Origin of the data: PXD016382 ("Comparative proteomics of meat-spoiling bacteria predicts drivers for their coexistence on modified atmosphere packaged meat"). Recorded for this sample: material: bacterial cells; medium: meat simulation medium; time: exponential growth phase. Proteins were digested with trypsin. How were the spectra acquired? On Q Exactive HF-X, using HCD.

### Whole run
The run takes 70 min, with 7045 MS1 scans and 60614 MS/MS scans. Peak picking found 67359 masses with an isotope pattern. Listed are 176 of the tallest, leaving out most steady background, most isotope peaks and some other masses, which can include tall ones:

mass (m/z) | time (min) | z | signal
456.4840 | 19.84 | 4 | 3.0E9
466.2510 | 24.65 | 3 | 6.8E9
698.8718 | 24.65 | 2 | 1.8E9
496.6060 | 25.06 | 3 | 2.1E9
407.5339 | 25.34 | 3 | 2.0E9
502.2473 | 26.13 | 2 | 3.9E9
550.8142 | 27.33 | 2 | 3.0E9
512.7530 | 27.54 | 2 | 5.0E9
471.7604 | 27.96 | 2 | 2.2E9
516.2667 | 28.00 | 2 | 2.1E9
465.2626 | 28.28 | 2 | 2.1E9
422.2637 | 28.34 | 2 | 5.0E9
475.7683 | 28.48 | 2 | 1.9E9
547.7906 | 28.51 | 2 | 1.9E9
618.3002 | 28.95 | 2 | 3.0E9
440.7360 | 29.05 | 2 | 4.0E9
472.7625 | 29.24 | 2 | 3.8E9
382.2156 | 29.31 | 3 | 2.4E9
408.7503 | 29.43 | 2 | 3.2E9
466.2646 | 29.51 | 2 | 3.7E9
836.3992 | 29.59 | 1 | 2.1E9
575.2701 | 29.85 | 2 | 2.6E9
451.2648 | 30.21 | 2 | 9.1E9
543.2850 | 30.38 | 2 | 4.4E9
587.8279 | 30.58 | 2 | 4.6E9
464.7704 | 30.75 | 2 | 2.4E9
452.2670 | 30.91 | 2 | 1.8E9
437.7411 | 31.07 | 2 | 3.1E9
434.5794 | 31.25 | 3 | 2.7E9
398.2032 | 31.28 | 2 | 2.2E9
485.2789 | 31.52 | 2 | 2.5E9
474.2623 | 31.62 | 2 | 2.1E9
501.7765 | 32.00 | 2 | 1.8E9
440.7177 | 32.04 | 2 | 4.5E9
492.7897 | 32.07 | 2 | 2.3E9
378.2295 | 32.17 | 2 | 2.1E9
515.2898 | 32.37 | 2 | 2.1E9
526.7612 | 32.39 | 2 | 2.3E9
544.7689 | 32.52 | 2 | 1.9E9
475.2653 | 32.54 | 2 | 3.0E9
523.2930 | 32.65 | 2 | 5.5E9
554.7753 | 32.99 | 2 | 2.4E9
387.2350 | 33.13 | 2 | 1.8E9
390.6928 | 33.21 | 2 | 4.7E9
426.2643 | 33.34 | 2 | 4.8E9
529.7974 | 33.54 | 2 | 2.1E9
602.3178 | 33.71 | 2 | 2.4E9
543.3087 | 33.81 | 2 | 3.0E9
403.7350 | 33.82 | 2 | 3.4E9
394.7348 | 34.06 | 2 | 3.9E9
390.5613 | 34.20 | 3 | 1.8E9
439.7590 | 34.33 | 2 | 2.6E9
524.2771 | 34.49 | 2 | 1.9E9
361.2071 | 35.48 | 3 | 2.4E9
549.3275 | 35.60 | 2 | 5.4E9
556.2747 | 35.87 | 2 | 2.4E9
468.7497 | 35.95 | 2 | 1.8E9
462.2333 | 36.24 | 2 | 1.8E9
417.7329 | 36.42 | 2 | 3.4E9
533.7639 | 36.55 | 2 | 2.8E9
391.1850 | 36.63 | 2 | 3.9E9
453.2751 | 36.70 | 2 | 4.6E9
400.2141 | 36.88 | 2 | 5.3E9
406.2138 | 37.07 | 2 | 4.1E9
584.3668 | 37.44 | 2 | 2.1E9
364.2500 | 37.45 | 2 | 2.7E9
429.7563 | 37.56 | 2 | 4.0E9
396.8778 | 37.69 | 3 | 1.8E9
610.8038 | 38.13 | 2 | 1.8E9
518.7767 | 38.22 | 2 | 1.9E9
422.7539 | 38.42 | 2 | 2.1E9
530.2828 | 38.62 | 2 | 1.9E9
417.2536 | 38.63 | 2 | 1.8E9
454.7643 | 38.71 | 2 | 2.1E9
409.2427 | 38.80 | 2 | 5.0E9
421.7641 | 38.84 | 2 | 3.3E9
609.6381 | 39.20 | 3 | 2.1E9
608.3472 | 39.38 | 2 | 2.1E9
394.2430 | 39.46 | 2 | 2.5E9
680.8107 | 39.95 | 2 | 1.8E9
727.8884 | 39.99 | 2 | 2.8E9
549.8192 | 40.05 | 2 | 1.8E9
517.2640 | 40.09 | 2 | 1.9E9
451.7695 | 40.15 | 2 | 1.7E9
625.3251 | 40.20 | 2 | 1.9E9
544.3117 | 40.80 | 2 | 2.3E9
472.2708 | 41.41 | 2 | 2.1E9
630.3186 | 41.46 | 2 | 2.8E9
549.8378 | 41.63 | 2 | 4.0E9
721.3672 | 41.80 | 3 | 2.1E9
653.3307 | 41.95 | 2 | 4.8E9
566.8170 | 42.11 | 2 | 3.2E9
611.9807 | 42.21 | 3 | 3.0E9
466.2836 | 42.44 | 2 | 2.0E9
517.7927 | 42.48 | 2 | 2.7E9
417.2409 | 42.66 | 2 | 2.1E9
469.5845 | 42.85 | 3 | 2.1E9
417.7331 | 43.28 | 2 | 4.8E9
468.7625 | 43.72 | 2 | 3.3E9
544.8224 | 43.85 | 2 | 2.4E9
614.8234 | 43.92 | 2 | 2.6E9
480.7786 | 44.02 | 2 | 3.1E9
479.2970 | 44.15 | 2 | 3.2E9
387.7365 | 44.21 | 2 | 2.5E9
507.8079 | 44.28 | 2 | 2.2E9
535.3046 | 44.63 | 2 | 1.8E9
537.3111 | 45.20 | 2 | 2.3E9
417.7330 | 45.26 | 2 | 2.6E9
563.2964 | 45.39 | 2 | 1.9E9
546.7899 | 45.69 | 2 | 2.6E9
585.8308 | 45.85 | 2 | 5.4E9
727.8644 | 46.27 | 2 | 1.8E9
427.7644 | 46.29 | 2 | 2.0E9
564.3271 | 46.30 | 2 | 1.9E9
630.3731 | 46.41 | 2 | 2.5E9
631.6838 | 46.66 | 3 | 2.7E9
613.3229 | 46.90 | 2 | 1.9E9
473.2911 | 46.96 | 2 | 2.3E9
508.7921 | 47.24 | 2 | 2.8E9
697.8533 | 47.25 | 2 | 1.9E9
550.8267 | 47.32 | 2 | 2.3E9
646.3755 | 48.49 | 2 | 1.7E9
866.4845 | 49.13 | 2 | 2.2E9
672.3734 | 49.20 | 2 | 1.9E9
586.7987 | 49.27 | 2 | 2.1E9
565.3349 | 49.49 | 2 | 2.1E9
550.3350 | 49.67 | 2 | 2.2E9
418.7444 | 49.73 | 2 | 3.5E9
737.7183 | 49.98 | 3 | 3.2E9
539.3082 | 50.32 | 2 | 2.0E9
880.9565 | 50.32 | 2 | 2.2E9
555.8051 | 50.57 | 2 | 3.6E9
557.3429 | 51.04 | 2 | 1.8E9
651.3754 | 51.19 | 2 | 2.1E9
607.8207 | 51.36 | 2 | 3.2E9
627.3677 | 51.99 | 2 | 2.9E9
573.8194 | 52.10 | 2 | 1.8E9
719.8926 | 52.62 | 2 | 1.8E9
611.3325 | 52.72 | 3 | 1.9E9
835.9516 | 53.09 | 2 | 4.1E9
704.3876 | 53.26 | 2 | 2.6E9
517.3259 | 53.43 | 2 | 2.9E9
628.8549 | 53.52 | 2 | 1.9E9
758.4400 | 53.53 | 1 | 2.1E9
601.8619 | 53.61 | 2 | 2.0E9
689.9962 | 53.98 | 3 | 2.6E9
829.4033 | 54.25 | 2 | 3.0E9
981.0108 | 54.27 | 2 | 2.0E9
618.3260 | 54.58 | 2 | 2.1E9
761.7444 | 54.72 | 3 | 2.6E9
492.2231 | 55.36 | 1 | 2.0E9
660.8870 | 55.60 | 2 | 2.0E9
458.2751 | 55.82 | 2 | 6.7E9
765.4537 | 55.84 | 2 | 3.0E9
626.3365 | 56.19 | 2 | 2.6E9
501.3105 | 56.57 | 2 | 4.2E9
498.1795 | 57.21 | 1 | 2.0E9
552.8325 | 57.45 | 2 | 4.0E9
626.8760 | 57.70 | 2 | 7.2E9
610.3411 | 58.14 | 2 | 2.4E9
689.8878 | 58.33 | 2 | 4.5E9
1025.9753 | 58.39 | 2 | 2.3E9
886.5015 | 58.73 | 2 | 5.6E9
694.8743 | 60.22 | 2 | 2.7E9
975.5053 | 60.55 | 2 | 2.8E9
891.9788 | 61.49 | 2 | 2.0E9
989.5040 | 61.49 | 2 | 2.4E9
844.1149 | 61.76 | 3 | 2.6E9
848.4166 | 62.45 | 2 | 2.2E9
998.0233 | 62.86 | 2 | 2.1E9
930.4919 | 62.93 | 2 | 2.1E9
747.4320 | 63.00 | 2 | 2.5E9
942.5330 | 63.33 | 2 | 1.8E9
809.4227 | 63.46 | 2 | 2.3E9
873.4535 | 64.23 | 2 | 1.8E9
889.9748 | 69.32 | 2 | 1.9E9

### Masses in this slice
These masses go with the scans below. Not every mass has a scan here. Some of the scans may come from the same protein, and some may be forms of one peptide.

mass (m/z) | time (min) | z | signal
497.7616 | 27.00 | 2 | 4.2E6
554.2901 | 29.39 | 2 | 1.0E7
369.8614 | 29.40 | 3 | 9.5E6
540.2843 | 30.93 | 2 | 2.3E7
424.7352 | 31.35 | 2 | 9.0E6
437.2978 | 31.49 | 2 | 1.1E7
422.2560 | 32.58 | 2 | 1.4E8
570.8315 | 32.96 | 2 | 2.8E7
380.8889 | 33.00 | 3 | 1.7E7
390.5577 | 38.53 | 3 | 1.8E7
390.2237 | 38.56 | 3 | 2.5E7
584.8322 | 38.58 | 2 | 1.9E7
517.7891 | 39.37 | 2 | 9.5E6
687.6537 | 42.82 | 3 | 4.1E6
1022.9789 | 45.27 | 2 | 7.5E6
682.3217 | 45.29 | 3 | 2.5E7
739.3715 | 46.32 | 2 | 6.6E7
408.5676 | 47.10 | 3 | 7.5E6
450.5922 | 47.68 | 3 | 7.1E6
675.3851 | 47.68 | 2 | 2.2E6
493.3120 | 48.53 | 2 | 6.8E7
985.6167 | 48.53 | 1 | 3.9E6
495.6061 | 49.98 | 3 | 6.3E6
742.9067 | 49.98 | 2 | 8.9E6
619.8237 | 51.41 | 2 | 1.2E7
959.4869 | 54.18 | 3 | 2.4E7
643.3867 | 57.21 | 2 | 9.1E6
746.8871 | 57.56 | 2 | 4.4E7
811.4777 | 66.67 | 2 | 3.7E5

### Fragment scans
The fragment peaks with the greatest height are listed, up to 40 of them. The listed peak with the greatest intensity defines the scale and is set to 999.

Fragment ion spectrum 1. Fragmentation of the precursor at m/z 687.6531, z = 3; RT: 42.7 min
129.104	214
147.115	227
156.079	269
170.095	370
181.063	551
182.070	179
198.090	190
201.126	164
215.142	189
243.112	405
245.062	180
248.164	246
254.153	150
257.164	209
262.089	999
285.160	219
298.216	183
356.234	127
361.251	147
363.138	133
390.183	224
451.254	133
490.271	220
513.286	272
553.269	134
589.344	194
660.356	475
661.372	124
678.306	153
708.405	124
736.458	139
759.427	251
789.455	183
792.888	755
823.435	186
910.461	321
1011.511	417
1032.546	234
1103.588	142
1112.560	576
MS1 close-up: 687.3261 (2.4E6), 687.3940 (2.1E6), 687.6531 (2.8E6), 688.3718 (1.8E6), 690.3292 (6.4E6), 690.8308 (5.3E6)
ID: NM(+15.99)TNPPQHMAEQLGFSDK, 90%
Peak identities: y1-H2O (129.104); y1 (147.115); b2-CH4SO (198.090); b2-NH3 (245.062); b2 (262.089); b3 (363.138); y5 (553.269); y14 2+ (792.888)

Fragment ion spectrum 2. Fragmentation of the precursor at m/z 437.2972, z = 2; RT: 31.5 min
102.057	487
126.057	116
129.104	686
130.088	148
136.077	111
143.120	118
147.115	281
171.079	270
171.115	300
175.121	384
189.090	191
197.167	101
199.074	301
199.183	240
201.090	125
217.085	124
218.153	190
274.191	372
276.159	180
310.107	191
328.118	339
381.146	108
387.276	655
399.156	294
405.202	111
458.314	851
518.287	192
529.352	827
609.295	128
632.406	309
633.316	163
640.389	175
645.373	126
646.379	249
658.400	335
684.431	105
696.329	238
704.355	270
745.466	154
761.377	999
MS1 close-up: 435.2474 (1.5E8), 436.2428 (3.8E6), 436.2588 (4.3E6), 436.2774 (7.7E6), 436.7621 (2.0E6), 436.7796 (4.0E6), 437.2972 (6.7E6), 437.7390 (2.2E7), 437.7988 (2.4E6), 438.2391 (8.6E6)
ID: KISTIIAK, 90%
Peak identities: y1-H2O (129.104); y1-NH3 (130.088); y1 (147.115); y2 (218.153); y6 (632.406)

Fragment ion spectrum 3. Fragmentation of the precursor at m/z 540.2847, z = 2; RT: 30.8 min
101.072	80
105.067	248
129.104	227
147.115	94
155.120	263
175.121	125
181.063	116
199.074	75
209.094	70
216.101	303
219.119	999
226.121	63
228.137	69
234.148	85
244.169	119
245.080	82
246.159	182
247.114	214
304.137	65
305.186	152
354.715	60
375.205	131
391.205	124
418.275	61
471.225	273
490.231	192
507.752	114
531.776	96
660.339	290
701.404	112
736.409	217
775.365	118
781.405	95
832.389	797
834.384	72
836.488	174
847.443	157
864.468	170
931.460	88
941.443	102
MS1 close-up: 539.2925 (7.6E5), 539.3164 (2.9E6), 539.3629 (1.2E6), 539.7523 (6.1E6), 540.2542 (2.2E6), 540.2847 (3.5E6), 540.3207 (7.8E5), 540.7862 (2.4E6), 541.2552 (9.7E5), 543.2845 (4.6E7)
ID: SQQGNFIASK, 99%
Peak identities: Imm-Q (101.072); y1-H2O (129.104); y1 (147.115); b2-NH3 (199.074); b2 (216.101); y2 (234.148); y3 (305.186); y4 (418.275); precursor-NH3 2+ (531.776); y7 (736.409); y8-NH3 (847.443); y8 (864.468)
Another precursor seems to contribute: M(+15.99)VGDGIDEAR/2 at m/z 539.75, with y1 (175.121); y2 (246.159); b2 (247.114); b3 (304.137); y3 (375.205); y4 (490.231); y6 (660.339); y7 (775.365); y8 (832.389); y9 (931.460)

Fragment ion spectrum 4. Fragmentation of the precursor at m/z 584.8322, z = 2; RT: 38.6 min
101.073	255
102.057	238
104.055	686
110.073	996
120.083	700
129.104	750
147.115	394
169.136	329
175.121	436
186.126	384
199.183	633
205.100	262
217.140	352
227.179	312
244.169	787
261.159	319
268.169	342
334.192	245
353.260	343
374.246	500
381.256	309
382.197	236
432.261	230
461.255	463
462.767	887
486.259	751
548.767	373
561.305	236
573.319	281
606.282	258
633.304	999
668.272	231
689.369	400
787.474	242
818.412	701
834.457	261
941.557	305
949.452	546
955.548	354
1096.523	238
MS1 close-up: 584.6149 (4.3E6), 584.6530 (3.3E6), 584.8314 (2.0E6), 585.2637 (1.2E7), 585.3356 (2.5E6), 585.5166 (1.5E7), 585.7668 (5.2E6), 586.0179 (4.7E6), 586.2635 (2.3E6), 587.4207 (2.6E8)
ID: MLHESLITPK, 90%
Peak identities: Imm-M (104.055); Imm-H (110.073); y1 (147.115); a2 (217.140); y2 (244.169); b3 (382.197); y8 2+ (462.767)

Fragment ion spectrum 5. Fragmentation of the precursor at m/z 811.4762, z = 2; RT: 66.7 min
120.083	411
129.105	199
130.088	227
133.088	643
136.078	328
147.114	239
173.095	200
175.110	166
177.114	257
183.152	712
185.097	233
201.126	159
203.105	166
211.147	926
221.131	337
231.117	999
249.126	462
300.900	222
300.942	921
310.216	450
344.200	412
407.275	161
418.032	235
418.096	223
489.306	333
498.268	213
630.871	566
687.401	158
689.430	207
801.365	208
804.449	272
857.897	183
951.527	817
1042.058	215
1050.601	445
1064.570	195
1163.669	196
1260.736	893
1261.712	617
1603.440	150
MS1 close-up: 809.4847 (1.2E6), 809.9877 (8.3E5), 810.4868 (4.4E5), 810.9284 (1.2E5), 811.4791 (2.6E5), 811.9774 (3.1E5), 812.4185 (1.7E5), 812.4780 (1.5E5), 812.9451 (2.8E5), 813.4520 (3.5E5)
ID: FTLPLVFDSITLQK, 99%
Peak identities: Imm-F (120.083); y1-H2O (129.105); y1-NH3 (130.088); y1 (147.114); internal-LP-CO (183.152); internal-SI (201.126); internal-LP (211.147); a2 (221.131); b2-H2O (231.117); b2 (249.126); internal-PLV (310.216); b3-H2O (344.200); y4 (489.306); y11 2+ (630.871); y12 2+ (687.401); y6 (689.430); y7 (804.449); y8 (951.527); y9 (1050.601); y10 (1163.669); y11 (1260.736)

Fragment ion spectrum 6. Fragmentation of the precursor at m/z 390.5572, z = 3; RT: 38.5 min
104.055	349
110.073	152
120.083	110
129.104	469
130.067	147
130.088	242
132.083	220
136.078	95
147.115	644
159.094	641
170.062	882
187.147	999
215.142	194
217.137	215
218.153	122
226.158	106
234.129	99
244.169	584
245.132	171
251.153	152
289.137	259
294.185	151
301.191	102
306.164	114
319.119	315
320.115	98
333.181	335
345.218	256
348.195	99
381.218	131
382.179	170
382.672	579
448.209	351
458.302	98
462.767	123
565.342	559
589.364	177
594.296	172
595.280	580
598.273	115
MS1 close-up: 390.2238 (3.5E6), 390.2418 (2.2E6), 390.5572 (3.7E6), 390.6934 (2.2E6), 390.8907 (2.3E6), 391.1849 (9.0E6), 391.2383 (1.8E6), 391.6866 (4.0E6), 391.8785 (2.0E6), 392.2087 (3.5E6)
ID: MLHESLITPK selected as M+1, 99%
Peak identities: Imm-M (104.055); Imm-H (110.073); y1-H2O (129.104); y1-NH3 (130.088); y1 (147.115); a2 (217.137); y2-H2O (226.158); y2 (244.169); b2 (245.132); y3 (345.218); y4 (458.302); y8 2+ (462.767); b5 (598.273)

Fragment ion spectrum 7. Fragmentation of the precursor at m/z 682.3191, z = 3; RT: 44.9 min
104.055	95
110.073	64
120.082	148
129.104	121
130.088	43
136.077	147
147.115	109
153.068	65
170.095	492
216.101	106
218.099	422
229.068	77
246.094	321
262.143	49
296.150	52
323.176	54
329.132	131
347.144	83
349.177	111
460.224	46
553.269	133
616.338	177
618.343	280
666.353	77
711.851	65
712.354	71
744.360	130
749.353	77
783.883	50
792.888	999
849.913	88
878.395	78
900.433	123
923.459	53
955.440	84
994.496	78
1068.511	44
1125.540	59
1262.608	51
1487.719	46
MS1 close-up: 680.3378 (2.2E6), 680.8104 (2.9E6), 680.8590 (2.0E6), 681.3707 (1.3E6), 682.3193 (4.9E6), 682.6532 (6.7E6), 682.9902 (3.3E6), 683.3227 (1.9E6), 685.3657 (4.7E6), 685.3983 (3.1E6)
Against scan 1, this peptide measures about 16.00 Da lighter. The peaks in common include scan 1's y1, y5 and y14 2+. Shifted by that mass: that scan's b2 to 246.094, b3 to 347.144.
ID: NMTNPPQHMAEQLGFSDK, 99%
Peak identities: Imm-M (104.055); Imm-H (110.073); Imm-F (120.082); y1-H2O (129.104); y1-NH3 (130.088); y1 (147.115); internal-TN (216.101); a2 (218.099); b2-NH3 (229.068); b2 (246.094); y2 (262.143); internal-PPQ (323.176); b3-H2O (329.132); b3 (347.144); y3 (349.177); y5 (553.269); y6 (666.353); y13 2+ (744.360); y14-H2O 2+ (783.883); y14 2+ (792.888); y15 2+ (849.913); y16 2+ (900.433); y8 (923.459); y9 (994.496); y10 (1125.540); y11 (1262.608); y13 (1487.719)

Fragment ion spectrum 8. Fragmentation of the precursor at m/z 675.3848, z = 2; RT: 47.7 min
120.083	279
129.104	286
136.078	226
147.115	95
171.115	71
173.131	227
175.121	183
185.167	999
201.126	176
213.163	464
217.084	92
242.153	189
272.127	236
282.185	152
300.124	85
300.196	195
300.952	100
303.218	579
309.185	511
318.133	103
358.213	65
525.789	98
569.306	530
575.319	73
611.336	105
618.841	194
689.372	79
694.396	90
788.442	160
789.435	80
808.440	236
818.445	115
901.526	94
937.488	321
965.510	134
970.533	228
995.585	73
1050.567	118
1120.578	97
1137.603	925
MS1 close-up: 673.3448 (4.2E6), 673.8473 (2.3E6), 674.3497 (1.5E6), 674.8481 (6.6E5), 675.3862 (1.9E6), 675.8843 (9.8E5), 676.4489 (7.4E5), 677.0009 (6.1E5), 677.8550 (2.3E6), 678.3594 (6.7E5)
ID: IVSLENYLDKR, 99%
Peak identities: Imm-Y (136.078); internal-SL-CO (173.131); y1 (175.121); a2 (185.167); internal-SL (201.126); b2 (213.163); b3-H2O (282.185); b3 (300.196); y2 (303.218); y8 2+ (525.789); y9 2+ (569.306); y10 2+ (618.841); y5 (694.396); y6 (808.440); y7 (937.488); y8 (1050.567); y9-NH3 (1120.578); y9 (1137.603)
Another precursor seems to contribute: TDTMIVMTVNPK/2 at m/z 675.35, with y1 (147.115); b2 (217.084); b3 (318.133); y3 (358.213); y6 (689.372); y7 (788.442); y8 (901.526)

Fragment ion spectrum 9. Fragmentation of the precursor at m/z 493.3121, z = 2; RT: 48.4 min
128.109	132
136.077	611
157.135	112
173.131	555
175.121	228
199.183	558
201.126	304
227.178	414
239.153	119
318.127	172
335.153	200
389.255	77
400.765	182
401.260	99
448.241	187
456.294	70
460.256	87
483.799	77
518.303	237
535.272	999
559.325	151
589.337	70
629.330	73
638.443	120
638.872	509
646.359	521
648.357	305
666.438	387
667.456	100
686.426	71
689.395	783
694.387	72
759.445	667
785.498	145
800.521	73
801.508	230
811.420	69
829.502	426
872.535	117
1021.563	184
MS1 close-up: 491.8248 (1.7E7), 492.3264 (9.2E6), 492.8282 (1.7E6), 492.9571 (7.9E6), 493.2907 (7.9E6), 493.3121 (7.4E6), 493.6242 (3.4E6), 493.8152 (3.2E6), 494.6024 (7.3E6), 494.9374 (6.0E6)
ID: LLIQEITR, 99%
Peak identities: y1 (175.121); a2 (199.183); b2 (227.178); y3 (389.255); y4 (518.303); y5-NH3 (629.330); y5 (646.359); y6 (759.445); y7 (872.535)

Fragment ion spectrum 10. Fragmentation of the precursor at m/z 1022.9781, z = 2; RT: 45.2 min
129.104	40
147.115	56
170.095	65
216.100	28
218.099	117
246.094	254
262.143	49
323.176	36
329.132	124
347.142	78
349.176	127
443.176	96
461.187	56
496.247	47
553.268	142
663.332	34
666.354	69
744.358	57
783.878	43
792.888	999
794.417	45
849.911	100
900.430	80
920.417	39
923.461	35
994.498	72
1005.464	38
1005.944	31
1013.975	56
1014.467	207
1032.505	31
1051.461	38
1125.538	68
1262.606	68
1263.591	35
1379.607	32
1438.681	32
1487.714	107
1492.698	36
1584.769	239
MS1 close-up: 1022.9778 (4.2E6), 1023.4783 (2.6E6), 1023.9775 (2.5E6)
Same neutral mass as scan 7, at another charge and at about the same time. Recurring here: that scan's y9, y10, y11, y13, y13 2+, y14 2+, y15 2+ and y16 2+.
ID: NMTNPPQHMAEQLGFSDK, 99%
Peak identities: y1-H2O (129.104); y1 (147.115); internal-TN (216.100); a2 (218.099); b2 (246.094); y2 (262.143); internal-PPQ (323.176); b3-H2O (329.132); b3 (347.142); y3 (349.176); b4-H2O (443.176); b4 (461.187); y4 (496.247); y5 (553.268); y6 (666.354); y13 2+ (744.358); y14-H2O 2+ (783.878); y14 2+ (792.888); y7 (794.417); y15 2+ (849.911); y16 2+ (900.430); b8 (920.417); y8 (923.461); y9 (994.498); precursor-H2O 2+ (1013.975); precursor-NH3 2+ (1014.467); b9 (1051.461); y10 (1125.538); y11 (1262.606); b12 (1379.607); y13 (1487.714); b13 (1492.698); y14 (1584.769)

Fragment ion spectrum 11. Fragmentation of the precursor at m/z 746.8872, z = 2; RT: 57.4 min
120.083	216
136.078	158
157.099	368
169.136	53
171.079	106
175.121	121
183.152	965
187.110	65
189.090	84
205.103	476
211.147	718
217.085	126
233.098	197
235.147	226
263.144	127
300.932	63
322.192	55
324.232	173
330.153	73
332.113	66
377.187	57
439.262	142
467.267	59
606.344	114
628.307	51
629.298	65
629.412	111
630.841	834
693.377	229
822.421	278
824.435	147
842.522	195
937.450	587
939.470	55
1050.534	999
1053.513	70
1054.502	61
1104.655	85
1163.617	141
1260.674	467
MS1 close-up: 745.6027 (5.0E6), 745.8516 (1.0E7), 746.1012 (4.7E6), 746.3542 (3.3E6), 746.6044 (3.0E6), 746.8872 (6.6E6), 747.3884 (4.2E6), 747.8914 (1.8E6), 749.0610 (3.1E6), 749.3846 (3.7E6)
ID: TMPILDESGNLFR, 99%
Peak identities: Imm-F (120.083); y1 (175.121); internal-PI-CO (183.152); internal-ES-CO (189.090); a2 (205.103); internal-PI (211.147); internal-ES (217.085); b2 (233.098); y2 (322.192); internal-PIL (324.232); b3 (330.153); internal-DES (332.113); internal-PILD (439.262); y5 (606.344); y11 2+ (630.841); y6 (693.377); y7 (822.421); y8 (937.450); y9 (1050.534); y10 (1163.617); y11 (1260.674)

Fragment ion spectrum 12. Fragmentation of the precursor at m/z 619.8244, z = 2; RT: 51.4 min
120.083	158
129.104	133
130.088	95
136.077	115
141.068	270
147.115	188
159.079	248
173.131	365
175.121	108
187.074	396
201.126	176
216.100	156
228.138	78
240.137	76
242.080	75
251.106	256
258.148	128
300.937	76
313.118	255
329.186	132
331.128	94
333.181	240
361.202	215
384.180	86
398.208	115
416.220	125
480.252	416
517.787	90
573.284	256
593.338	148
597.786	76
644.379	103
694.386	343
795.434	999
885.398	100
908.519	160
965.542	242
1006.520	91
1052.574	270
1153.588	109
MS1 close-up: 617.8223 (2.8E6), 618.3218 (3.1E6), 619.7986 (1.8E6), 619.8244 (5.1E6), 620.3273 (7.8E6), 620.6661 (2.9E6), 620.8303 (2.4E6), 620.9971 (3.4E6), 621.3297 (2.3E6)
ID: ADSGLTTIFGEK, 99%
Peak identities: Imm-F (120.083); y1-H2O (129.104); y1-NH3 (130.088); y1 (147.115); a2 (159.079); b2 (187.074); y2-H2O (258.148); b4-H2O (313.118); b4 (331.128); y3 (333.181); y4 (480.252); y10-H2O 2+ (517.787); y5 (593.338); y6 (694.386); y7 (795.434); y8 (908.519); y9 (965.542); y10 (1052.574)

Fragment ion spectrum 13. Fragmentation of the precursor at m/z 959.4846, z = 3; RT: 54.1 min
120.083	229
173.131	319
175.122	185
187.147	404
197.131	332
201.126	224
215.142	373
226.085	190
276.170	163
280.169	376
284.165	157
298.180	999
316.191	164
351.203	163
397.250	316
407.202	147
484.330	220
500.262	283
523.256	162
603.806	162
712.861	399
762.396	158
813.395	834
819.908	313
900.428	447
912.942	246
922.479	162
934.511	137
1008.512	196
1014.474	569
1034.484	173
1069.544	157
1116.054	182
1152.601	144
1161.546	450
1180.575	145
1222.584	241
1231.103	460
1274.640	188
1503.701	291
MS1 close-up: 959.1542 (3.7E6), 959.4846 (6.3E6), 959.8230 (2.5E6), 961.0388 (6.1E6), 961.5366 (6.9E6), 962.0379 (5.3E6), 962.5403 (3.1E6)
ID: LTTVTENTTIAQVNDLFNSPSESHTR selected as M+1, 99%
Peak identities: Imm-F (120.083); internal-TV-CO (173.131); y1 (175.122); a2 (187.147); b2-H2O (197.131); internal-TV (201.126); b2 (215.142); y2 (276.170); b3-H2O (298.180); b3 (316.191); b4-H2O (397.250); y7 2+ (407.202); y4 (500.262); y7 (813.395); y8 (900.428); y18 2+ (1008.512); y9 (1014.474); y20 2+ (1116.054); y10 (1161.546); y21 2+ (1180.575); y22-NH3 2+ (1222.584); y22 2+ (1231.103); y11 (1274.640); y13 (1503.701)

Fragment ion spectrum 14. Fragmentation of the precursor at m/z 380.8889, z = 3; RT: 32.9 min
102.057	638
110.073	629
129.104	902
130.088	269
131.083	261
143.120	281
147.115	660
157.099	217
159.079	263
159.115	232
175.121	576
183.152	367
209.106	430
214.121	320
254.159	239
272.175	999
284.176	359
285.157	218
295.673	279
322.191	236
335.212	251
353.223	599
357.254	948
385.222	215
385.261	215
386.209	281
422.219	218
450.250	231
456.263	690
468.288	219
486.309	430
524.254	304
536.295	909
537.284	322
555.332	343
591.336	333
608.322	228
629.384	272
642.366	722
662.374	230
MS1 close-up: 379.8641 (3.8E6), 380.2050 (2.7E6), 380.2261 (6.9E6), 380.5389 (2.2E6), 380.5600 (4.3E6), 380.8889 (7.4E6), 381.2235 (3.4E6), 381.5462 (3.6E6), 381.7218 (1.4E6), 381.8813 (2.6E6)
ID: TGGVALSVATHK, 99%
Peak identities: Imm-H (110.073); y1-H2O (129.104); y1-NH3 (130.088); a2 (131.083); y1 (147.115); b2 (159.079); internal-GGV (214.121); y2 (284.176); internal-GGVA (285.157); y3 (385.222); b5 (386.209); y4 (456.263); y5 (555.332); y6 (642.366)
Another precursor seems to contribute: HALSDETLPR/3 at m/z 380.21, with y1 (175.121); b2 (209.106); y2 (272.175); b3 (322.191); y3 (385.261); y4 (486.309); b5 (524.254)

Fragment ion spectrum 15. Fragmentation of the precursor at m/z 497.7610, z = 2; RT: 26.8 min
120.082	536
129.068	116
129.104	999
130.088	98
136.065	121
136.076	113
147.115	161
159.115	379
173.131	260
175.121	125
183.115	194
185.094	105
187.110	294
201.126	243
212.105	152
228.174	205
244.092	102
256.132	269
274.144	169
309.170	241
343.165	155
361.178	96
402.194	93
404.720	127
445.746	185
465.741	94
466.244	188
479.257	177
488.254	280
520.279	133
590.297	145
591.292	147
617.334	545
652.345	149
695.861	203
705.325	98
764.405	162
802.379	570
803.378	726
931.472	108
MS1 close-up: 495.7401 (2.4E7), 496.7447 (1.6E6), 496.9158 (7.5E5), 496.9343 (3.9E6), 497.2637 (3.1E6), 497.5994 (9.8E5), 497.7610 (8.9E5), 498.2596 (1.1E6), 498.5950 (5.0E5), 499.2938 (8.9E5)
ID: QTFPSQASK selected as M+1, 99%
Peak identities: Imm-F (120.082); y1-H2O (129.104); y1-NH3 (130.088); y1 (147.115); b2-H2O (212.105); y6 2+ (309.170); precursor-H2O 2+ (488.254); y5 (520.279); y6 (617.334); y7 (764.405)

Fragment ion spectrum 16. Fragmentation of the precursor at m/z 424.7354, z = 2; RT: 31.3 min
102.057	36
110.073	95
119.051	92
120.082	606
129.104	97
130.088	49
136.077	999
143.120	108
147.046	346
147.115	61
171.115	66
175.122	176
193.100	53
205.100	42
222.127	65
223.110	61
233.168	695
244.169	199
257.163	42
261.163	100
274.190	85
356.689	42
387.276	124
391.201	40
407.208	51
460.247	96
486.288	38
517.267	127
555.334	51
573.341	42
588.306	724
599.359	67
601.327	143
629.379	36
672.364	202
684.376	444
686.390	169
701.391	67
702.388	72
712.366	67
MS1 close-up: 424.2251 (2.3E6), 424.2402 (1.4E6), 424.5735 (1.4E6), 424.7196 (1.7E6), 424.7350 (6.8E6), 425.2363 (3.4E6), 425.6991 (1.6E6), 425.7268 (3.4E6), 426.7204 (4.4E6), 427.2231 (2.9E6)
ID: FLTENPK, 50%
Peak identities: Imm-E (102.057); Imm-F (120.082); y1-H2O (129.104); y1-NH3 (130.088); y1 (147.115); a2 (233.168); y2 (244.169); b2 (261.163); y5 (588.306); y6 (701.391)

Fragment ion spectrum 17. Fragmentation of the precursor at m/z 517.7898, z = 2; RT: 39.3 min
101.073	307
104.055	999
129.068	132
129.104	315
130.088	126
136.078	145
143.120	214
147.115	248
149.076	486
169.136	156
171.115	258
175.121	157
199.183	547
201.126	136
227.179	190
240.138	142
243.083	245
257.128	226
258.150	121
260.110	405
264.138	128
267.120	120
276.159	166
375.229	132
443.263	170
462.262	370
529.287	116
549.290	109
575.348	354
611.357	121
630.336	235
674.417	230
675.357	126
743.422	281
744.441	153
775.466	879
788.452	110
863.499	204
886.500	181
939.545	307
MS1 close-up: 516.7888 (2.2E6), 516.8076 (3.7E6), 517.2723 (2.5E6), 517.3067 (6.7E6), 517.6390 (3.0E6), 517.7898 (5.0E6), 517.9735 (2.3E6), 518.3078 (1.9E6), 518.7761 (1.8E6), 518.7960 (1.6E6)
ID: MQTVISVEK, 99%
Peak identities: Imm-Q (101.073); Imm-M (104.055); y1-H2O (129.104); y1-NH3 (130.088); y1 (147.115); internal-TV (201.126); b2-NH3 (243.083); y2-H2O (258.150); b2 (260.110); y2 (276.159); y3 (375.229); y8-H2O 2+ (443.263); y4 (462.262); y5 (575.348); y6 (674.417); y7 (775.466); y8-NH3 (886.500)

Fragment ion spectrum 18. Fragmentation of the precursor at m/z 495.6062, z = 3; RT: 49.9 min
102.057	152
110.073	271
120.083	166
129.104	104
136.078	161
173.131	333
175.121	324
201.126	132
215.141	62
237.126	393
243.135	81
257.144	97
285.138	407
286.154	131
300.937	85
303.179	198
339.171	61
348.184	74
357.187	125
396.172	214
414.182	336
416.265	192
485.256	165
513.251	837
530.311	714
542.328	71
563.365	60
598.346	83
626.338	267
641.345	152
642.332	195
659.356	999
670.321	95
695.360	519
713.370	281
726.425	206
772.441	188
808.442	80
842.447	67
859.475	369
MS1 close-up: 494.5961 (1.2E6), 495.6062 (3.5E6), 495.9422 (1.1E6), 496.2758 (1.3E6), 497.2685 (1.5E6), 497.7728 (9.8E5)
ID: HFEVISIENLQR, 99%
Peak identities: Imm-E (102.057); Imm-H (110.073); Imm-F (120.083); internal-IS-CO (173.131); y1 (175.121); internal-IS (201.126); internal-IE-CO (215.141); internal-IE (243.135); a2 (257.144); b2 (285.138); y2-NH3 (286.154); y2 (303.179); b6-H2O 2+ (348.184); b6 2+ (357.187); b3-H2O (396.172); b3 (414.182); y3 (416.265); a4 (485.256); b4 (513.251); y4 (530.311); a5 (598.346); b5 (626.338); y5-H2O (641.345); y5-NH3 (642.332); y5 (659.356); b6-H2O (695.360); b6 (713.370); y6 (772.441); b7-H2O (808.442); y7-NH3 (842.447); y7 (859.475)

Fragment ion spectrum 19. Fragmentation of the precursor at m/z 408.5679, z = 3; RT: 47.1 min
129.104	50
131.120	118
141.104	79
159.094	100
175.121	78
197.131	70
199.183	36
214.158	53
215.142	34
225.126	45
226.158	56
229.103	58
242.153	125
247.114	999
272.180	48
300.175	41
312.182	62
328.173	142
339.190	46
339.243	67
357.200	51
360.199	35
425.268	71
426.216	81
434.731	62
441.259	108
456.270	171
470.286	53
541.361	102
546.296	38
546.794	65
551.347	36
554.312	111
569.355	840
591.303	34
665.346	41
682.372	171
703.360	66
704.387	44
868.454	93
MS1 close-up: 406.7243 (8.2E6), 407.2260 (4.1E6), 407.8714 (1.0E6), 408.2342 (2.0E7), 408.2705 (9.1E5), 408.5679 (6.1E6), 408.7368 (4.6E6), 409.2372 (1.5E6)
ID: LQIWQELHR selected as M+1, 99%
Peak identities: Imm-W (159.094); y1 (175.121); a2 (214.158); b2-NH3 (225.126); b2 (242.153); y2 (312.182); y3 (425.268); y6-NH3 2+ (426.216); y6 2+ (434.731); y8-H2O 2+ (546.296); y8-NH3 2+ (546.794); y4 (554.312); y5-NH3 (665.346); y5 (682.372); y6 (868.454)

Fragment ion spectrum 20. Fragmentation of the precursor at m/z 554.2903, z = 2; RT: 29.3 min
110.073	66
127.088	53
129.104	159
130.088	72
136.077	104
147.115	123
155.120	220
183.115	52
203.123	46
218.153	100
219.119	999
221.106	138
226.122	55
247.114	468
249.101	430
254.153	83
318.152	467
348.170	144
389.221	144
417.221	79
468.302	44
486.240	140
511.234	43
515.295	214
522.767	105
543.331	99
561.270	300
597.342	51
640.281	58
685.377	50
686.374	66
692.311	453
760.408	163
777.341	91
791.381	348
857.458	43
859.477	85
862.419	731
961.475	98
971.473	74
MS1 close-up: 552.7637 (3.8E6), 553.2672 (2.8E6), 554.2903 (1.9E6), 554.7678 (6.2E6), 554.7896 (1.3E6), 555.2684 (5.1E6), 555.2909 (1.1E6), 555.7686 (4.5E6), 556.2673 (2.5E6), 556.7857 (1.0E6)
ID: (-17.03)-QHVYEHIAK, 99%
Peak identities: Imm-H (110.073); y1-H2O (129.104); y1-NH3 (130.088); Imm-Y (136.077); y1 (147.115); y2 (218.153); a2 (221.106); b4-H2O 2+ (247.114); b2 (249.101); b3 (348.170); y4 (468.302); b4 (511.234); y5 (597.342); b5 (640.281); y6 (760.408); b6 (777.341); y7 (859.477)
Another precursor seems to contribute: M(+15.99)VAVMGDNQK/2 at m/z 554.77, with b3 (318.152); y3 (389.221); b4 (417.221); y5 (561.270); y6 (692.311); y7 (791.381); y8 (862.419)

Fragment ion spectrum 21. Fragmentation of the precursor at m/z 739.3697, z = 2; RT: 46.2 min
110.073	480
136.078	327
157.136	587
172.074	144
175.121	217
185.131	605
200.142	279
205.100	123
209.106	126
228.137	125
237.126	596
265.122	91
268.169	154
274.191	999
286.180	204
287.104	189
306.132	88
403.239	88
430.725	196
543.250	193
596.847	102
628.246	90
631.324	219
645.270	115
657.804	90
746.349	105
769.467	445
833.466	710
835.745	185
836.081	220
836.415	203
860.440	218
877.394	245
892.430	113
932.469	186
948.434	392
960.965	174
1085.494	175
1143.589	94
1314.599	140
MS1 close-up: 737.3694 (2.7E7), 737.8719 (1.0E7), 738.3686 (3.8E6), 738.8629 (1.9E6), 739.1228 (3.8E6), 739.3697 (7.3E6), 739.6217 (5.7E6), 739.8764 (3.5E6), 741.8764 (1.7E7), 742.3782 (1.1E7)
ID: NGDMNLPVTTIM(+15.99)R, 90%
Peak identities: b2 (172.074); y1 (175.121); b3 (287.104); b6-NH3 (628.246); b6 (645.270); y7-CH4SO (769.467); y7 (833.466)
Another precursor seems to contribute: LATYGTGQQLHAGDLIGTAHAMDQNDVR/4 at m/z 739.12, with b2 (185.131); y2 (274.191); b3 (286.180); y5 (631.324); y6 (746.349); y7 (877.394); y8 (948.434); y9 (1085.494); y12 (1314.599)

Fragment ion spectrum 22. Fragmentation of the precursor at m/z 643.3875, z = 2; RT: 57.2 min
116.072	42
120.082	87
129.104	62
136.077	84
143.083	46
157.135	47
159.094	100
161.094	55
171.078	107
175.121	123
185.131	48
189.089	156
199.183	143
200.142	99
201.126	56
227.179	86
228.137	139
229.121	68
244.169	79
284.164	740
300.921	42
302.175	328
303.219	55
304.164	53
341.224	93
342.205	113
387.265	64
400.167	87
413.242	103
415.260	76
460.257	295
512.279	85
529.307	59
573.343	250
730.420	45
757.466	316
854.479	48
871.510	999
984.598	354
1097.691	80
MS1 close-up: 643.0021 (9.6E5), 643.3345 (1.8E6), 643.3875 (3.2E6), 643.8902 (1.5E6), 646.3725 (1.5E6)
ID: STLINIALGVER, 99%
Peak identities: internal-IA-CO (157.135); a2 (161.094); b2-H2O (171.078); y1 (175.121); internal-IA (185.131); b2 (189.089); internal-LI-CO (199.183); internal-IN-CO (200.142); internal-VE-CO (201.126); internal-LI (227.179); internal-IN (228.137); internal-VE (229.121); b3-H2O (284.164); b3 (302.175); y2 (304.164); internal-LIN (341.224); a4 (387.265); b4 (415.260); y4 (460.257); b5-NH3 (512.279); b5 (529.307); y5 (573.343); y7 (757.466); y8-NH3 (854.479); y8 (871.510); y9 (984.598); y10 (1097.691)

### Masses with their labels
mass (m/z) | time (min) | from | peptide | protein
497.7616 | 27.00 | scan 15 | QTFPSQASK selected as M+1 | DNA-entry nuclease (Competence-specific nuclease) (A0A9Q3SXF7)
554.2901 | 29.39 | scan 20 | (-17.03)-QHVYEHIAK | CBS domain-containing protein (A0A9Q3SU42)
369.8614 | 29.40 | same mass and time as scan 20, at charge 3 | (-17.03)-QHVYEHIAK | CBS domain-containing protein (A0A9Q3SU42)
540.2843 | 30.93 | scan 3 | SQQGNFIASK | DNA-entry nuclease (Competence-specific nuclease) (A0A9Q3SXF7)
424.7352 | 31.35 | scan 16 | FLTENPK (uncertain) | S8 family serine peptidase (A0AAW9JRH9), if the peptide is right
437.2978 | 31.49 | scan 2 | KISTIIAK | CBS domain-containing protein (A0A9Q3SU42)
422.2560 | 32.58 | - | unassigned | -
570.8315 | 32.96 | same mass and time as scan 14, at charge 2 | TGGVALSVATHK | CBS domain-containing protein (A0A9Q3SU42)
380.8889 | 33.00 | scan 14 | TGGVALSVATHK | CBS domain-containing protein (A0A9Q3SU42)
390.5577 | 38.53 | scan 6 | MLHESLITPK selected as M+1 | CBS domain-containing protein (A0A9Q3SU42)
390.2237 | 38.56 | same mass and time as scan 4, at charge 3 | MLHESLITPK | CBS domain-containing protein (A0A9Q3SU42)
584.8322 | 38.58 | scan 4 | MLHESLITPK | CBS domain-containing protein (A0A9Q3SU42)
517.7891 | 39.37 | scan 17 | MQTVISVEK | ABC transporter ATP-binding protein (A0A9Q3SYL1)
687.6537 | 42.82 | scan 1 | NM(+15.99)TNPPQHMAEQLGFSDK | DUF1440 domain-containing protein (A0ABM9V4Z8)
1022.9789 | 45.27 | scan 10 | NMTNPPQHMAEQLGFSDK | DUF1440 domain-containing protein (A0ABM9V4Z8)
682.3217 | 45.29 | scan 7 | NMTNPPQHMAEQLGFSDK | DUF1440 domain-containing protein (A0ABM9V4Z8)
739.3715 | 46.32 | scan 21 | NGDMNLPVTTIM(+15.99)R | CBS domain-containing protein (A0A9Q3SU42)
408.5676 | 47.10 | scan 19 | LQIWQELHR selected as M+1 | ABC transporter ATP-binding protein (A0A9Q3SYL1)
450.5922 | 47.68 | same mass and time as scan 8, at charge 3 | IVSLENYLDKR | ABC transporter ATP-binding protein (A0A9Q3SYL1)
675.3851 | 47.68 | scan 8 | IVSLENYLDKR | ABC transporter ATP-binding protein (A0A9Q3SYL1)
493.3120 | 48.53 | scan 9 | LLIQEITR | ABC transporter ATP-binding protein (A0A9Q3SYL1)
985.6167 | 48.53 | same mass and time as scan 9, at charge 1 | LLIQEITR | ABC transporter ATP-binding protein (A0A9Q3SYL1)
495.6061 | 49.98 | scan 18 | HFEVISIENLQR | CBS domain-containing protein (A0A9Q3SU42)
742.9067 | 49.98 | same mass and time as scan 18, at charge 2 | HFEVISIENLQR | CBS domain-containing protein (A0A9Q3SU42)
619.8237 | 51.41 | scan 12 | ADSGLTTIFGEK | ABC transporter ATP-binding protein (A0A9Q3SYL1)
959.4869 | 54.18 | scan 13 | LTTVTENTTIAQVNDLFNSPSESHTR selected as M+1 | CBS domain-containing protein (A0A9Q3SU42)
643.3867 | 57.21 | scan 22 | STLINIALGVER | ABC transporter ATP-binding protein (A0A9Q3SYL1)
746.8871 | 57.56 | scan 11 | TMPILDESGNLFR | CBS domain-containing protein (A0A9Q3SU42)
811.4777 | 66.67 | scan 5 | FTLPLVFDSITLQK | CBS domain-containing protein (A0A9Q3SU42)

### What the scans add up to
- Scans 2, 4, 5, 6, 11, 13, 14, 18, 20 and 21: 9 peptides of CBS domain-containing protein (C122C_1452, A0A9Q3SU42). These scans cover residues 1-10, 13-51, 57-78, 133-144, 151-158, 179-192 and 201-212 of its 214 residues.
- Scans 3 and 15: 2 peptides of DNA-entry nuclease (Competence-specific nuclease) (C122C_0874, A0A9Q3SXF7). These scans cover residues 89-97 and 115-124 of its 291 residues.
- Scans 8, 9, 12, 17, 19 and 22: 6 peptides of ABC transporter ATP-binding protein (C122C_1790, A0A9Q3SYL1). These scans cover residues 1-9, 44-67, 109-116, 120-130 and 170-178 of its 240 residues.